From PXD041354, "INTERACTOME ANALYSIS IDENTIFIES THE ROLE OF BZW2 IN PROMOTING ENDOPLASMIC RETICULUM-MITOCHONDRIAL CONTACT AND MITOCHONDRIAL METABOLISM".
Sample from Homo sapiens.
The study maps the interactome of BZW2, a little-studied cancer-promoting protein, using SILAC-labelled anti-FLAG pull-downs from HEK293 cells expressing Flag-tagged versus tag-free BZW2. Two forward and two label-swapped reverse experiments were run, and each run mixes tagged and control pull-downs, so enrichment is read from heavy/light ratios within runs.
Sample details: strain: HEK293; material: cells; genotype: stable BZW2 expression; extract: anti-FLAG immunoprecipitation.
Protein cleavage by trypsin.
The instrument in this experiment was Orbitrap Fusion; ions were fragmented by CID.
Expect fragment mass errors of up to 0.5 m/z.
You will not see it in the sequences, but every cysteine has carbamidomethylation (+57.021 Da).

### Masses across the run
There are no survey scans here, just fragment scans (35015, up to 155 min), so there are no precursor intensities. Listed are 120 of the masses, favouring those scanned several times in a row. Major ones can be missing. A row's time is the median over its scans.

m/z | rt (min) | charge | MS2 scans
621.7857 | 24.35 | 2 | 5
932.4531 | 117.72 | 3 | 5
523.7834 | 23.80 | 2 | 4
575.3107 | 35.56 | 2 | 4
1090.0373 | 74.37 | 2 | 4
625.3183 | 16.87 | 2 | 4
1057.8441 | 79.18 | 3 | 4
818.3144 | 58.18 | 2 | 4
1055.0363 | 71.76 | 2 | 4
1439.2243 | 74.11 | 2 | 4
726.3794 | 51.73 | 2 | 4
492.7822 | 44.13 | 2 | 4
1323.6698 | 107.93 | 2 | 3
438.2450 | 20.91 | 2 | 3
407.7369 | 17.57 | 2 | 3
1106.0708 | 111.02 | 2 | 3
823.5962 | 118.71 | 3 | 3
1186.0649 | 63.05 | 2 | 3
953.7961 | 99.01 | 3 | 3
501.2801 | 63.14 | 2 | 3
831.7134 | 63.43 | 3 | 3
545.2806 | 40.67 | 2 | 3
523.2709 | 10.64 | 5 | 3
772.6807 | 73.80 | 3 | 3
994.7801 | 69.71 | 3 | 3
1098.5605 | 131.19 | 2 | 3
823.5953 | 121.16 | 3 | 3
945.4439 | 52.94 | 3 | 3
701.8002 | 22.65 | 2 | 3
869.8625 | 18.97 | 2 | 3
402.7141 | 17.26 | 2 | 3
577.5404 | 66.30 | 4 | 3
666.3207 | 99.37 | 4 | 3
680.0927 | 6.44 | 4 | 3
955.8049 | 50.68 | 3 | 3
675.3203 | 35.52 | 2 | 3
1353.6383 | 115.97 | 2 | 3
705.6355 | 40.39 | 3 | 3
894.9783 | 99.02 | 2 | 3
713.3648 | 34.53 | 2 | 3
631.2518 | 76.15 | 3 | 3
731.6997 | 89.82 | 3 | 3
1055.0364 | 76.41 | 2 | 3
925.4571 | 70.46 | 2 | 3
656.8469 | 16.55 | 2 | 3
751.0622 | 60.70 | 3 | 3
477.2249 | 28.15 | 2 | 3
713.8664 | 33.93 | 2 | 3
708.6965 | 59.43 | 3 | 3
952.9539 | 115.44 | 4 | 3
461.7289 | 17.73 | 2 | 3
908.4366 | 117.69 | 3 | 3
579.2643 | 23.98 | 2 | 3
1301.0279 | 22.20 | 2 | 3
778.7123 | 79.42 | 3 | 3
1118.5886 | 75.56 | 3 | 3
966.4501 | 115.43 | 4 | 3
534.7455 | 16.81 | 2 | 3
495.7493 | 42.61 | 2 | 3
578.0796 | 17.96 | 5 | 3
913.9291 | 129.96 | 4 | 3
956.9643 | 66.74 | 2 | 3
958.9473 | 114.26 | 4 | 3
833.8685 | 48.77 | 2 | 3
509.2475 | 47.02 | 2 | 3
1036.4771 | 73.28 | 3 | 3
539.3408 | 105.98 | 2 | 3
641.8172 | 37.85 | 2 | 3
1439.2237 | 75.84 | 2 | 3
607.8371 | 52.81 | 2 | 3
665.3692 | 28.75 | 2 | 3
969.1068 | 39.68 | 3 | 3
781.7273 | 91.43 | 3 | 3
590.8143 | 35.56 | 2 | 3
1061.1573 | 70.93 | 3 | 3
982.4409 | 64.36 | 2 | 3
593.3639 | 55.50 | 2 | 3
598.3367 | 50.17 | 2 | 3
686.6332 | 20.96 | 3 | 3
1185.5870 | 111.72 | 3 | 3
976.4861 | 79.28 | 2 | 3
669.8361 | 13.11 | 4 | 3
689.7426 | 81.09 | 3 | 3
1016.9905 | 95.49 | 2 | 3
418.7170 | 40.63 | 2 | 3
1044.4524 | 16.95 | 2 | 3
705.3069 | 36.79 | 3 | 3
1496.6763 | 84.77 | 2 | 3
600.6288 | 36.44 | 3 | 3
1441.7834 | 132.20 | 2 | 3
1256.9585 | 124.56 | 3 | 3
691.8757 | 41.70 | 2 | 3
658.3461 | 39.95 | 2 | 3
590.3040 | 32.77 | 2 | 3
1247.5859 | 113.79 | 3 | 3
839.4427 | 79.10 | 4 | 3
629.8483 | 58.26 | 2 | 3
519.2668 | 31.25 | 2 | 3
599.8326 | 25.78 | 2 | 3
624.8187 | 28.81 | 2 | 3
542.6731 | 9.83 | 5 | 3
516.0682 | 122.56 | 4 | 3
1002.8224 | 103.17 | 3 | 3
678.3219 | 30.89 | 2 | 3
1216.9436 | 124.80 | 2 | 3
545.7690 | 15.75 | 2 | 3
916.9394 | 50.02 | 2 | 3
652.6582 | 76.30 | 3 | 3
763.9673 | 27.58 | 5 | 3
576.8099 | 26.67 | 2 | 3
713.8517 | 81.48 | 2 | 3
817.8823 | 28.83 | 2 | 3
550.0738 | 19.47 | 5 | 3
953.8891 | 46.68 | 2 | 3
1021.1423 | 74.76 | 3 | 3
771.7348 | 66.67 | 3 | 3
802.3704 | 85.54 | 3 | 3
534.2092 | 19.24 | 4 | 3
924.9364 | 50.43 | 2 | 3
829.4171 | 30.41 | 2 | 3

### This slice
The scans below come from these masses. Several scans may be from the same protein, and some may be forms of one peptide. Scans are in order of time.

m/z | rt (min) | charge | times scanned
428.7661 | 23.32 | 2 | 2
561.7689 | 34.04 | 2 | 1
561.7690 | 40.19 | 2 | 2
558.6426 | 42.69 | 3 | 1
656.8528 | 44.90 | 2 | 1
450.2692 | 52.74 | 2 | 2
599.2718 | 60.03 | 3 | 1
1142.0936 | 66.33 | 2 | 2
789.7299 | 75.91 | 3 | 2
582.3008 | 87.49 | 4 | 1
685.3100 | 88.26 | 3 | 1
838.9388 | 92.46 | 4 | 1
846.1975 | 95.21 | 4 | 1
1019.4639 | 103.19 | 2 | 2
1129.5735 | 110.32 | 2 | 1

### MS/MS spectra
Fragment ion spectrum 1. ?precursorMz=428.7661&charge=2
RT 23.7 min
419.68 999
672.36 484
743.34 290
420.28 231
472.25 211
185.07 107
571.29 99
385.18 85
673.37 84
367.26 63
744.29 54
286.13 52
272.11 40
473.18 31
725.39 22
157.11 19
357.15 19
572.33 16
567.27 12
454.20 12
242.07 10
Top candidate: VTIASLPR, 0.80; something else, 0.20
Peak identities:
* 272.11 = y2
* 157.11 = y1-H2O
* 567.27 = b6-H2O
* 286.13 = a3
* 385.18 = y3 or b4
* 472.25 = y4 or b5
* 419.68 = precursor-H2O^2

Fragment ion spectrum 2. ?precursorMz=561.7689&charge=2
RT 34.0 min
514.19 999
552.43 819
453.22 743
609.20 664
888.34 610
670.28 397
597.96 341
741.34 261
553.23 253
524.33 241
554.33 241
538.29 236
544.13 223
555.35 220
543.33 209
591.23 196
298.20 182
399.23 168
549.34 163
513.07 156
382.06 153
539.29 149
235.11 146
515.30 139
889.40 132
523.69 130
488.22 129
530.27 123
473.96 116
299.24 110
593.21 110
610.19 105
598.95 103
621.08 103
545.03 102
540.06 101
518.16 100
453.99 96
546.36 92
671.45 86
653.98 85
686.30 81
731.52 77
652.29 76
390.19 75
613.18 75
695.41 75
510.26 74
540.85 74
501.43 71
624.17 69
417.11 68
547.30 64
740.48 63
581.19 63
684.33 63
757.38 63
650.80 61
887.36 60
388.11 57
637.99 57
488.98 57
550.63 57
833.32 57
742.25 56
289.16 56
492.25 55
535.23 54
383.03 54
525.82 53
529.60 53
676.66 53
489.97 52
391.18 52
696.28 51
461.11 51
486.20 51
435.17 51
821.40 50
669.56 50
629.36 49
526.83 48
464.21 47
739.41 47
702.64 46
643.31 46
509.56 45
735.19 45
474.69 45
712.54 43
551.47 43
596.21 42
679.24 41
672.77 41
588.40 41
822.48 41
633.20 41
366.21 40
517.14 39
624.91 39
Top candidate: SM[+15.9949]FAGVPTMR[+10.0083], 0.99
Peak identities:
* 417.11 = y3
* 514.19 = y4
* 613.18 = y5
* 670.28 = y6
* 741.34 = y7
* 888.34 = y8
* 518.16 = y9^2
* 235.11 = b2
* 382.06 = b3
* 453.22 = b4
* 609.20 = b6
* 596.21 = y5-NH3
* 652.29 = y6-H2O
* 435.17 = b4-H2O
* 591.23 = b6-H2O
* 552.43 = precursor-H2O^2
* 383.03 = b3 iso1
* 515.30 = y4 iso1
* 610.19 = b6 iso1
* 671.45 = y6 iso1
* 742.25 = y7 iso1
* 889.40 = y8 iso1

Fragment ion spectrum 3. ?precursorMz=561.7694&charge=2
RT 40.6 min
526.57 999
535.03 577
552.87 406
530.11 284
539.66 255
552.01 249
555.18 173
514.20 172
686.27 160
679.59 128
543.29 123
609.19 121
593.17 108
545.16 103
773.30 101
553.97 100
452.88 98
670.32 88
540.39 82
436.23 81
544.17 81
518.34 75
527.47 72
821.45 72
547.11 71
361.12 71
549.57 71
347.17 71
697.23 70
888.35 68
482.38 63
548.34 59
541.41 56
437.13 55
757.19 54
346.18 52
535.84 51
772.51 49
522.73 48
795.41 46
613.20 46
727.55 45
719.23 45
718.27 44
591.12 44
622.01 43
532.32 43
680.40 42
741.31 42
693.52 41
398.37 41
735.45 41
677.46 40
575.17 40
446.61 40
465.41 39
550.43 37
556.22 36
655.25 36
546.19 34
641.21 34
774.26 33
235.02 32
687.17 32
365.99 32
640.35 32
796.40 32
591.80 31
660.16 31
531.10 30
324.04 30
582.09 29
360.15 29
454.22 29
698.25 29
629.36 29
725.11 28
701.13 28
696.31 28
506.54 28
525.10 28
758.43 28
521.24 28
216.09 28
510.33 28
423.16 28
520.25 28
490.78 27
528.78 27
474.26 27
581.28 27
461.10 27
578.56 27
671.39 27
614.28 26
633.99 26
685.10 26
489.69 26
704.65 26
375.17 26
Top candidate: SM[+15.9949]FAGVPTMR[+10.0083], 0.45; SMFAGVPTM[+15.9949]R[+10.0083], 0.10; something else, 0.45
Peak identities, taking the likeliest candidate:
* 514.20 = y4
* 670.32 = y6
* 741.31 = y7
* 235.02 = b2
* 452.88 = b4
* 609.19 = b6
* 552.87 = precursor-H2O^2
* 671.39 = y6 iso1

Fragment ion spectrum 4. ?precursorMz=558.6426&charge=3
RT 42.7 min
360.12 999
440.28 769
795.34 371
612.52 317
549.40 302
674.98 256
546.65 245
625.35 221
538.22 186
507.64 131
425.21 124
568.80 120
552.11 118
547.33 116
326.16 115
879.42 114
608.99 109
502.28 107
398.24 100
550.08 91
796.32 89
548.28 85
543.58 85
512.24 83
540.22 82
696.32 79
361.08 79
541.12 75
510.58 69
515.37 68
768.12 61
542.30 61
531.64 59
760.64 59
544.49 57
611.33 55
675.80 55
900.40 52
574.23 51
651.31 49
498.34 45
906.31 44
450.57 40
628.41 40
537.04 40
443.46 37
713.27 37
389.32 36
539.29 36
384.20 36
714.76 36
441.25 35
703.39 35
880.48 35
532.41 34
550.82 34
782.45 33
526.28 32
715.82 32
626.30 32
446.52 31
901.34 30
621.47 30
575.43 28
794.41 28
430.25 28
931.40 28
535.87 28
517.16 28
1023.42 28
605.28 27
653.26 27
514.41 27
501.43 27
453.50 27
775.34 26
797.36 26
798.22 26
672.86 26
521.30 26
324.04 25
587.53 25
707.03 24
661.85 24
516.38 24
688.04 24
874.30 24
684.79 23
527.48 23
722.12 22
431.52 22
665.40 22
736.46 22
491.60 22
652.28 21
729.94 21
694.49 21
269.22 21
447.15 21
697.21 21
Top candidate: VK[+8.0142]DTEDVPMILVGNK[+8.0142], 0.99
Peak identities:
* 269.22 = y2
* 326.16 = y3
* 425.21 = y4
* 538.22 = y5
* 651.31 = y6
* 782.45 = y7
* 879.42 = y8
* 440.28 = y8^2
* 547.33 = y10^2
* 696.32 = b6
* 795.34 = b7
* 398.24 = b7^2
* 1023.42 = b9
* 512.24 = b9^2
* 568.80 = b10^2
* 625.35 = b11^2
* 674.98 = b12^2
* 539.29 = y5 iso1
* 652.28 = y6 iso1
* 697.21 = b6 iso1
* 796.32 = b7 iso1
* 880.48 = y8 iso1

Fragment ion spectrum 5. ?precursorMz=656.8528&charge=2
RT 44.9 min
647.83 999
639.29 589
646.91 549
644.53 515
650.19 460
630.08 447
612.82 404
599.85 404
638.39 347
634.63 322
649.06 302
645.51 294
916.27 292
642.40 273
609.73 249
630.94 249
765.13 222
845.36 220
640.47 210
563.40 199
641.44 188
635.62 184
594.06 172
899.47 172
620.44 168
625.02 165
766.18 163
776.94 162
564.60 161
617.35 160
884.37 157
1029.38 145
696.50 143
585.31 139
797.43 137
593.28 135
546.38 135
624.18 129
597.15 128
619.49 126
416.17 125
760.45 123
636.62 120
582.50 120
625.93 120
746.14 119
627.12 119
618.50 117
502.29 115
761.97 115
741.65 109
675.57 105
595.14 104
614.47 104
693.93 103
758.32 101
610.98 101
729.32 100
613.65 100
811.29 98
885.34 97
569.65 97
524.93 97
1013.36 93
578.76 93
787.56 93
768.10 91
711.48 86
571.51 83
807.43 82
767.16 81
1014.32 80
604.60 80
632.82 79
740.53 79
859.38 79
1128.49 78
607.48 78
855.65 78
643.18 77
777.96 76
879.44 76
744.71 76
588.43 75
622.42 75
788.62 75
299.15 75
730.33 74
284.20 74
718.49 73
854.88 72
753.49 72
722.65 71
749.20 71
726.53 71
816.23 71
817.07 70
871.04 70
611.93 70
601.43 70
Top candidate: IAVIADLDTESR[+10.0083], 0.90
Peak identities:
* 502.29 = y4
* 617.35 = y5
* 845.36 = y7
* 916.27 = y8
* 1029.38 = y9
* 284.20 = b3
* 696.50 = b7
* 811.29 = b8
* 647.83 = precursor-H2O^2

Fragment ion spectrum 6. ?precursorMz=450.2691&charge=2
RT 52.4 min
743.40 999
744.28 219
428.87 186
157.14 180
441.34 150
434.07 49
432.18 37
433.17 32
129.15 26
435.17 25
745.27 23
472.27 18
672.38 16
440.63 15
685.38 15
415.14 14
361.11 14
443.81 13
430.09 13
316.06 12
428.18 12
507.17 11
Top candidate: unknown

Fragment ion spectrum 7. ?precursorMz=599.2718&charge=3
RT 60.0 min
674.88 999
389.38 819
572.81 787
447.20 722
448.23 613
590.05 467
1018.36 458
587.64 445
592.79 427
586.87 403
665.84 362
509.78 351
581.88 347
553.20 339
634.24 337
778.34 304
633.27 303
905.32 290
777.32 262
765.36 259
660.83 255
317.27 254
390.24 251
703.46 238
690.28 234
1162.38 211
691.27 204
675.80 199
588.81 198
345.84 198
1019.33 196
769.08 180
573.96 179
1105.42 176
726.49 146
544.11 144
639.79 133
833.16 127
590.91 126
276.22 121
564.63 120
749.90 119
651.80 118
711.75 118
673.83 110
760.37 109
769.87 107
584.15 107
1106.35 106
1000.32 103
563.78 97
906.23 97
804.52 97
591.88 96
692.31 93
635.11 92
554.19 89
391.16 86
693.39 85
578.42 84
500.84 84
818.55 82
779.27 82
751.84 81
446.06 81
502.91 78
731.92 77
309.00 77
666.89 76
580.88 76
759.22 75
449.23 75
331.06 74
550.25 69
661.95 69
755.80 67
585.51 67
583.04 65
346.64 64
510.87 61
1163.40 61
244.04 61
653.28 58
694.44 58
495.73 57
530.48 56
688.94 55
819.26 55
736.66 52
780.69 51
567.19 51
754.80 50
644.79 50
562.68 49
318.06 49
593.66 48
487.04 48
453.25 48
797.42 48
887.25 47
Top candidate: no reliable match

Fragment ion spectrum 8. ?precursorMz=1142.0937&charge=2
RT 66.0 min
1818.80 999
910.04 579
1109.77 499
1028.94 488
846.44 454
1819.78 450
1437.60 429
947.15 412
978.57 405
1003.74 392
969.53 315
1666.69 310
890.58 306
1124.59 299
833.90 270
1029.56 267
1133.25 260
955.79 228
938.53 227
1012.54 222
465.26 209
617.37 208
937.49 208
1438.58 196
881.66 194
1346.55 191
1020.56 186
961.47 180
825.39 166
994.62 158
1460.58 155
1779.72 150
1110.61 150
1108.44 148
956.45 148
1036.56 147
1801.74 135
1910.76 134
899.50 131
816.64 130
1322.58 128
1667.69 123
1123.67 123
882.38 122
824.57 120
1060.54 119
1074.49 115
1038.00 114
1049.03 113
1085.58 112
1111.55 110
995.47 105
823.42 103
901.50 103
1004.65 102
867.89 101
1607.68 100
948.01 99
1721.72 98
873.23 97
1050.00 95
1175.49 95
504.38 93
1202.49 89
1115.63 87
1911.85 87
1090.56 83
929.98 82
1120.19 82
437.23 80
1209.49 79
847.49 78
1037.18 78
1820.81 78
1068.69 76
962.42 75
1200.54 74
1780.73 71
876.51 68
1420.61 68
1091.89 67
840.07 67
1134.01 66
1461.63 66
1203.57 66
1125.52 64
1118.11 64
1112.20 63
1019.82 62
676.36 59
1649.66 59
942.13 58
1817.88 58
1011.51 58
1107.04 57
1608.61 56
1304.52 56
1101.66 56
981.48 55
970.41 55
Top candidate: IITHPNFNGNTLDNDIMLIK, 0.99
Peak identities:
* 504.38 = y4
* 617.37 = y5
* 846.44 = y7
* 961.47 = y8
* 1074.49 = y9
* 1175.49 = y10
* 1346.55 = y12
* 1460.58 = y13
* 1607.68 = y14
* 1721.72 = y15
* 1818.80 = y16
* 910.04 = y16^2
* 978.57 = y17^2
* 1028.94 = y18^2
* 1085.58 = y19^2
* 465.26 = b4
* 676.36 = b6
* 823.42 = b7
* 937.49 = b8
* 994.62 = b9
* 1108.44 = b10
* 1209.49 = b11
* 1322.58 = b12
* 1437.60 = b13
* 1666.69 = b15
* 833.90 = b15^2
* 1779.72 = b16
* 890.58 = b16^2
* 1910.76 = b17
* 1012.54 = b18^2
* 969.53 = y17-H2O^2
* 1090.56 = b10-H2O
* 1304.52 = b12-H2O
* 1420.61 = b13-NH3
* 1649.66 = b15-NH3
* 437.23 = a4
* 1133.25 = precursor-H2O^2
* 847.49 = y7 iso1
* 962.42 = y8 iso1
* 995.47 = b9 iso1
* 1438.58 = b13 iso1
* 1461.63 = y13 iso1
* 1608.61 = y14 iso1
* 1667.69 = b15 iso1
* 1780.73 = b16 iso1
* 1819.78 = y16 iso1
* 1911.85 = b17 iso1

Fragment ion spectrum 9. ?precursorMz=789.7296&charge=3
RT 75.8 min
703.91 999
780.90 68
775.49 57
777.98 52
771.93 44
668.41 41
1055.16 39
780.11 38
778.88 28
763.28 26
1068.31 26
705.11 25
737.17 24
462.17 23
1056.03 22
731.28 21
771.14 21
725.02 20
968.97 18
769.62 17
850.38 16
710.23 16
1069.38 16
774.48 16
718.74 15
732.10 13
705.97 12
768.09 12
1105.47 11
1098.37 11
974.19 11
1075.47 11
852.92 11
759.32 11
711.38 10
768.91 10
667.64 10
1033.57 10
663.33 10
Top candidate: [+28.0313]-TTSGGLSTTISSVGGTGTTGQSPER, 0.30; something else, 0.70
Peak identities: none made

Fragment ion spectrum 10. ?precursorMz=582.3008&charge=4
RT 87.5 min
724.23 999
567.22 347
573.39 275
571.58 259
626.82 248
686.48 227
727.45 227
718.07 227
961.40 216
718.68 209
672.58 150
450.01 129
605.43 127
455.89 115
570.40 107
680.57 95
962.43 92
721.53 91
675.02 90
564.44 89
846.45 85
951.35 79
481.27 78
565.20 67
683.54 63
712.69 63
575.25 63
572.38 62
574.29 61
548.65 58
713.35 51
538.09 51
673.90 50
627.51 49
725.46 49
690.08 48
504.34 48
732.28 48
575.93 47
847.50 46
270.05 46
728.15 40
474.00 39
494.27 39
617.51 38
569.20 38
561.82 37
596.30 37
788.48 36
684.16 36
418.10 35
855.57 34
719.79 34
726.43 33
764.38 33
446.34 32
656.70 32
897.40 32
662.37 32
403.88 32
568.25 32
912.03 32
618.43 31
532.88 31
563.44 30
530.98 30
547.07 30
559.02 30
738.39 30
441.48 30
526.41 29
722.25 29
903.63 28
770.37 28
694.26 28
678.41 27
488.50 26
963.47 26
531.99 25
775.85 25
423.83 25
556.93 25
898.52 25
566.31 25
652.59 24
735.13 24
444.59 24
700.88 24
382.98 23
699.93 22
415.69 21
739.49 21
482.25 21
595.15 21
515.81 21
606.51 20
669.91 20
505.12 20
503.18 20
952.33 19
Relative to scan 8, the neutral mass is about 43.00 Da heavier. Shared peaks include that scan's y4, y7 and y8.
Top candidate: [+43.0058]-IITHPNFNGNTLDNDIMLIK, 0.80; something else, 0.20
Peak identities:
* 504.34 = y4
* 846.45 = y7
* 961.40 = y8
* 686.48 = y18^3
* 724.23 = y19^3
* 605.43 = b5
* 626.82 = b11^2
* 567.22 = b10-H2O^2
* 606.51 = b5 iso1
* 847.50 = y7 iso1

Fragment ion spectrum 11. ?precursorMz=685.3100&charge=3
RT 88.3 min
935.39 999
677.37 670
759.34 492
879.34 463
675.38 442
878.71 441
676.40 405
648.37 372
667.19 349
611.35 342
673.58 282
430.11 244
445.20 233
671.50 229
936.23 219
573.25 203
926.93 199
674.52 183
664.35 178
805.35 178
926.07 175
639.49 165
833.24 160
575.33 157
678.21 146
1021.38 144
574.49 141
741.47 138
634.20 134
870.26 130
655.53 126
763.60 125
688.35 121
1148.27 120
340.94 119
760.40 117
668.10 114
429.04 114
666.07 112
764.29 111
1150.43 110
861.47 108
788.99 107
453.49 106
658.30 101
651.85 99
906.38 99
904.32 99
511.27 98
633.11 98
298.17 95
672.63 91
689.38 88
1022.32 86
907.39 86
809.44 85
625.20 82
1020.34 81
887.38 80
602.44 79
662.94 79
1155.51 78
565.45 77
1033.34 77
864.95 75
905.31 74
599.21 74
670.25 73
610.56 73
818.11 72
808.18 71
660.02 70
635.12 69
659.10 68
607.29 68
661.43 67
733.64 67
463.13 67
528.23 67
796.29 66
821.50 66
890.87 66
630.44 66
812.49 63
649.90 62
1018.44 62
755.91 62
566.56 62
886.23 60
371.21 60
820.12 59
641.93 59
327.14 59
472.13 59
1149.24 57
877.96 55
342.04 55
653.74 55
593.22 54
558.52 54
Top candidate: GQNDLM[+15.9949]GTAEDFADQFLR[+10.0083], 0.99
Peak identities:
* 298.17 = y2
* 445.20 = y3
* 573.25 = y4
* 688.35 = y5
* 759.34 = y6
* 906.38 = y7
* 1021.38 = y8
* 1150.43 = y9
* 611.35 = y10^2
* 764.29 = y13^2
* 877.96 = y15^2
* 528.23 = b5
* 833.24 = b8
* 904.32 = b9
* 1033.34 = b10
* 648.37 = b12^2
* 741.47 = b14^2
* 879.34 = b16^2
* 670.25 = y5-H2O
* 796.29 = b15-H2O^2
* 935.39 = b17^2 or y16^2
* 760.40 = y6 iso1
* 1022.32 = y8 iso1

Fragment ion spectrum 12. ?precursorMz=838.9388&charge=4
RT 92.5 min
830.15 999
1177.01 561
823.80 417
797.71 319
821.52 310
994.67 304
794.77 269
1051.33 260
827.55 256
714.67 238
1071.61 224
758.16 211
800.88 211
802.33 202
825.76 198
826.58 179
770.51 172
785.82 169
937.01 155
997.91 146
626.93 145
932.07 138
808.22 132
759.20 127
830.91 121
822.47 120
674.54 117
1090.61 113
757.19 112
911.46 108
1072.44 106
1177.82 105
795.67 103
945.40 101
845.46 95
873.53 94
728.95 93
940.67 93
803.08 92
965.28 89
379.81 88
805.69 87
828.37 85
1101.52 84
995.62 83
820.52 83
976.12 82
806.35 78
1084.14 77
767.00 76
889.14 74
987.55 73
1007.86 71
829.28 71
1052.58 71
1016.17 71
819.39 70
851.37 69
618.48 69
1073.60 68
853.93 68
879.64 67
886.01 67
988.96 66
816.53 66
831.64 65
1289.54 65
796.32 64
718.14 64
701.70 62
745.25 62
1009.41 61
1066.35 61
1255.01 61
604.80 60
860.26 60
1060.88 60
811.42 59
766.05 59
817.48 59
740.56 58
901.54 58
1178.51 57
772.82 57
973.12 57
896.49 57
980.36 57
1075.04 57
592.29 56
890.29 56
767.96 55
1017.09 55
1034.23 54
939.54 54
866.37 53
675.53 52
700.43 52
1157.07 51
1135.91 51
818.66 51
Top candidate: [+43.0058]-IITHPNFNGNTLDNDIMLIKLSSPATLNSR, 0.60; something else, 0.40
Peak identities:
* 379.81 = y7^2
* 845.46 = y8
* 937.01 = y17^2
* 994.67 = y18^2
* 1051.33 = y19^2
* 1101.52 = y20^2
* 830.15 = y23^3
* 866.37 = b7
* 980.36 = b8
* 626.93 = b11^2
* 797.71 = b14^2
* 1090.61 = b19^2

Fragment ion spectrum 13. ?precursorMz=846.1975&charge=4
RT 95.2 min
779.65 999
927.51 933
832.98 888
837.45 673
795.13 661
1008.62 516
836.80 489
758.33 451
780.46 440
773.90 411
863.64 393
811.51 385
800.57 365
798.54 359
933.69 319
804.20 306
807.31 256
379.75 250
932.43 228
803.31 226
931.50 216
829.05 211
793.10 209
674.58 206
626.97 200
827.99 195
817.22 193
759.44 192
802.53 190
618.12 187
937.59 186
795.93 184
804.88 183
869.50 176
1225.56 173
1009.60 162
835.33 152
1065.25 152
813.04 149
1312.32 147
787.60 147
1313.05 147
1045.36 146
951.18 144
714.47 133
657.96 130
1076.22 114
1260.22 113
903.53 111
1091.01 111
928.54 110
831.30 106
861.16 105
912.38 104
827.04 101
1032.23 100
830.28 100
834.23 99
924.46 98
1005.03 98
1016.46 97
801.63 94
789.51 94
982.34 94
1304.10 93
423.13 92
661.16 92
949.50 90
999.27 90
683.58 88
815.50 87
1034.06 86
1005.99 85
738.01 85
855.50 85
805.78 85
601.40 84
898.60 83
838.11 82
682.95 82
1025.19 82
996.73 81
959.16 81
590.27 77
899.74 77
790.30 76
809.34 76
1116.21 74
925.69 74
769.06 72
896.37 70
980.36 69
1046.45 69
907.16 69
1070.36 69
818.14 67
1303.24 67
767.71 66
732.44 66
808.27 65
Top candidate: [+28.0313]-IITH[+15.9949]PNFNGNTLDNDIMLIK[+28.0313]LSSPATLNSR, 0.45; [+28.0313]-IITHPNFNGNTLDNDIM[+15.9949]LIK[+28.0313]LSSPATLNSR, 0.30; [+28.0313]-IITHP[+15.9949]NFNGNTLDNDIMLIK[+28.0313]LSSPATLNSR, 0.15
Peak identities, taking the likeliest candidate:
* 590.27 = y5
* 758.33 = y7
* 932.43 = y9
* 836.80 = y15^2
* 951.18 = y17^2
* 1008.62 = y18^2
* 1065.25 = y19^2
* 798.54 = b14^2
* 912.38 = b16^2
* 1091.01 = b19^2
* 759.44 = y7 iso1

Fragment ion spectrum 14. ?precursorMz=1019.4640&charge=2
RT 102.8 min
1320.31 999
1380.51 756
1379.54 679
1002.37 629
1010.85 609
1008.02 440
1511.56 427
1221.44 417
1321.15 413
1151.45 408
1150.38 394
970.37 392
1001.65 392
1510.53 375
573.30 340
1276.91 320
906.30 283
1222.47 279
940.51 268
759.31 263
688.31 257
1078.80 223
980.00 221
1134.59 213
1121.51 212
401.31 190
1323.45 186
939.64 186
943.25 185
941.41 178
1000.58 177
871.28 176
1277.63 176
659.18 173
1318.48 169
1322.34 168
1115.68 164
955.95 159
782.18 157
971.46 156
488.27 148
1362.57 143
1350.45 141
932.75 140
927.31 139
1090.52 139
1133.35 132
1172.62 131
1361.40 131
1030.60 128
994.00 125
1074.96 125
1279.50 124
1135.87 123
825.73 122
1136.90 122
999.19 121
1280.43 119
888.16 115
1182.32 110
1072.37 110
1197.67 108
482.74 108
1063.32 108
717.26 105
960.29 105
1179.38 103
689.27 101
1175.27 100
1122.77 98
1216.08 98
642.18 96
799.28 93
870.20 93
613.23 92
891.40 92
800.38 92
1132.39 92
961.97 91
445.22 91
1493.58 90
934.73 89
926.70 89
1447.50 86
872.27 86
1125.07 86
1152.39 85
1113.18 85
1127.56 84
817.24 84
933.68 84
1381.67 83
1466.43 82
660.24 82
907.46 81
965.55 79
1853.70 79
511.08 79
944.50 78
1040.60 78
Against scan 11, this peptide measures about 15.99 Da lighter. Shared peaks include scan 11's y3, y4, y5, y6, y7 and y9. Shifted by that mass: that scan's b8 to 817.24, b9 to 888.16.
Top candidate: GQNDLMGTAEDFADQFLR[+10.0083], 0.99
Peak identities:
* 445.22 = y3
* 573.30 = y4
* 688.31 = y5
* 759.31 = y6
* 906.30 = y7
* 1150.38 = y9
* 1221.44 = y10
* 1379.54 = y12
* 1510.53 = y13
* 659.18 = b6
* 817.24 = b8
* 888.16 = b9
* 1132.39 = b11
* 1279.50 = b12
* 1350.45 = b13
* 1853.70 = b17
* 1493.58 = y13-NH3
* 511.08 = b5-NH3
* 642.18 = b6-NH3
* 799.28 = b8-H2O
* 871.28 = b9-NH3
* 1447.50 = b14-H2O
* 870.20 = b9-H2O or y15^2
* 660.24 = b6 iso1
* 689.27 = y5 iso1
* 872.27 = b9-NH3 iso1
* 907.46 = y7 iso1
* 1222.47 = y10 iso1
* 1280.43 = b12 iso1
* 1511.56 = y13 iso1

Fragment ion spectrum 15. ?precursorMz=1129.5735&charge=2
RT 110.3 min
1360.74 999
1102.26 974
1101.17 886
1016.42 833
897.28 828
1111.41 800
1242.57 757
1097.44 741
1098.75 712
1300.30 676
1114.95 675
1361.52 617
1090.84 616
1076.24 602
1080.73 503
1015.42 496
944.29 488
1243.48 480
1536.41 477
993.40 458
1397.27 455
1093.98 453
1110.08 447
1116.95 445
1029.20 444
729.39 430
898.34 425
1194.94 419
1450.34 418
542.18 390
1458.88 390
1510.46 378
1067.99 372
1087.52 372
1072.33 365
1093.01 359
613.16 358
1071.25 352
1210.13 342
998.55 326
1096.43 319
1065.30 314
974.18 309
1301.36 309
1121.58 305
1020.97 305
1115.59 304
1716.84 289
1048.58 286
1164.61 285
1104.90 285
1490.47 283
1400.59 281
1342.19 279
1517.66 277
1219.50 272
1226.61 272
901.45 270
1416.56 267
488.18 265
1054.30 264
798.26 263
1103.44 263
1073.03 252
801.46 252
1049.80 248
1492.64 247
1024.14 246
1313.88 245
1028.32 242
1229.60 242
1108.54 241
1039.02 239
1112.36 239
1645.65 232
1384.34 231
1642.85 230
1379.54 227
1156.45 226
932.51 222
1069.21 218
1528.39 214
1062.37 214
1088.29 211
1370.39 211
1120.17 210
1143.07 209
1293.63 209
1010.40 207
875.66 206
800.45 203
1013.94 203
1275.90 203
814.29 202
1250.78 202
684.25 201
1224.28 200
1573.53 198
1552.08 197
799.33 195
Top candidate: [+43.0058]-AEEGIAAGGVMDVNTALQEVLK, 0.85; something else, 0.15
Peak identities:
* 488.18 = y4
* 729.39 = y6
* 800.45 = y7
* 901.45 = y8
* 1015.42 = y9
* 1229.60 = y11
* 1360.74 = y12
* 1573.53 = y15
* 1029.20 = b11
* 1642.85 = b17

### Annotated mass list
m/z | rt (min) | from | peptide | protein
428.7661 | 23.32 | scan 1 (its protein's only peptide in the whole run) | VTIASLPR (uncertain) | IRAG2, if the peptide is right (rests on one peptide)
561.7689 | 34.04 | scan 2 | SM[+15.9949]FAGVPTMR[+10.0083] | SURF4
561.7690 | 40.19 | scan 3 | SM[+15.9949]FAGVPTMR[+10.0083] (only a guess) | SURF4, if the peptide is right
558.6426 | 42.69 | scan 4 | VK[+8.0142]DTEDVPMILVGNK[+8.0142] | RAP1A
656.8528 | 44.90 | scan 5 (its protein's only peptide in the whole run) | IAVIADLDTESR[+10.0083] | CANT1 (rests on one peptide)
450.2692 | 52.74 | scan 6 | no label | -
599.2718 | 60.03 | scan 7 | no label | -
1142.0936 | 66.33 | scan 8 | IITHPNFNGNTLDNDIMLIK | Trypsin (P00761) of Sus scrofa, a contaminant
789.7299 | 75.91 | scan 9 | [+28.0313]-TTSGGLSTTISSVGGTGTTGQSPER (only a guess) | MUC19, if the peptide is right
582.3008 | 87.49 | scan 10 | [+43.0058]-IITHPNFNGNTLDNDIMLIK (uncertain) | Trypsin (P00761) of Sus scrofa, a contaminant, if the peptide is right
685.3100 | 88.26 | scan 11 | GQNDLM[+15.9949]GTAEDFADQFLR[+10.0083] | SURF4
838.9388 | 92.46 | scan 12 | [+43.0058]-IITHPNFNGNTLDNDIMLIKLSSPATLNSR (uncertain) | Trypsin (P00761) of Sus scrofa, a contaminant, if the peptide is right
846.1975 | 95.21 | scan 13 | [+28.0313]-IITH[+15.9949]PNFNGNTLDNDIMLIK[+28.0313]LSSPATLNSR (site uncertain) | Trypsin (P00761) of Sus scrofa, a contaminant
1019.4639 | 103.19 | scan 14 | GQNDLMGTAEDFADQFLR[+10.0083] | SURF4
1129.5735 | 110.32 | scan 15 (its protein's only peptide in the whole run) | [+43.0058]-AEEGIAAGGVMDVNTALQEVLK | RPS12 (rests on one peptide)

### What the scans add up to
- Scans 2, 11 and 14: 2 peptides of Surfeit locus protein 4 (SURF4, O15260). These scans cover residues 2-19 and 140-149 of its 269 residues. Scan 3 may belong here too.
- Scans 8 and 13: 2 peptides of Trypsin (P00761, Sus scrofa), a common contaminant. These scans cover residues 78-107 of its 231 residues. Scans 10 and 12 may belong here too.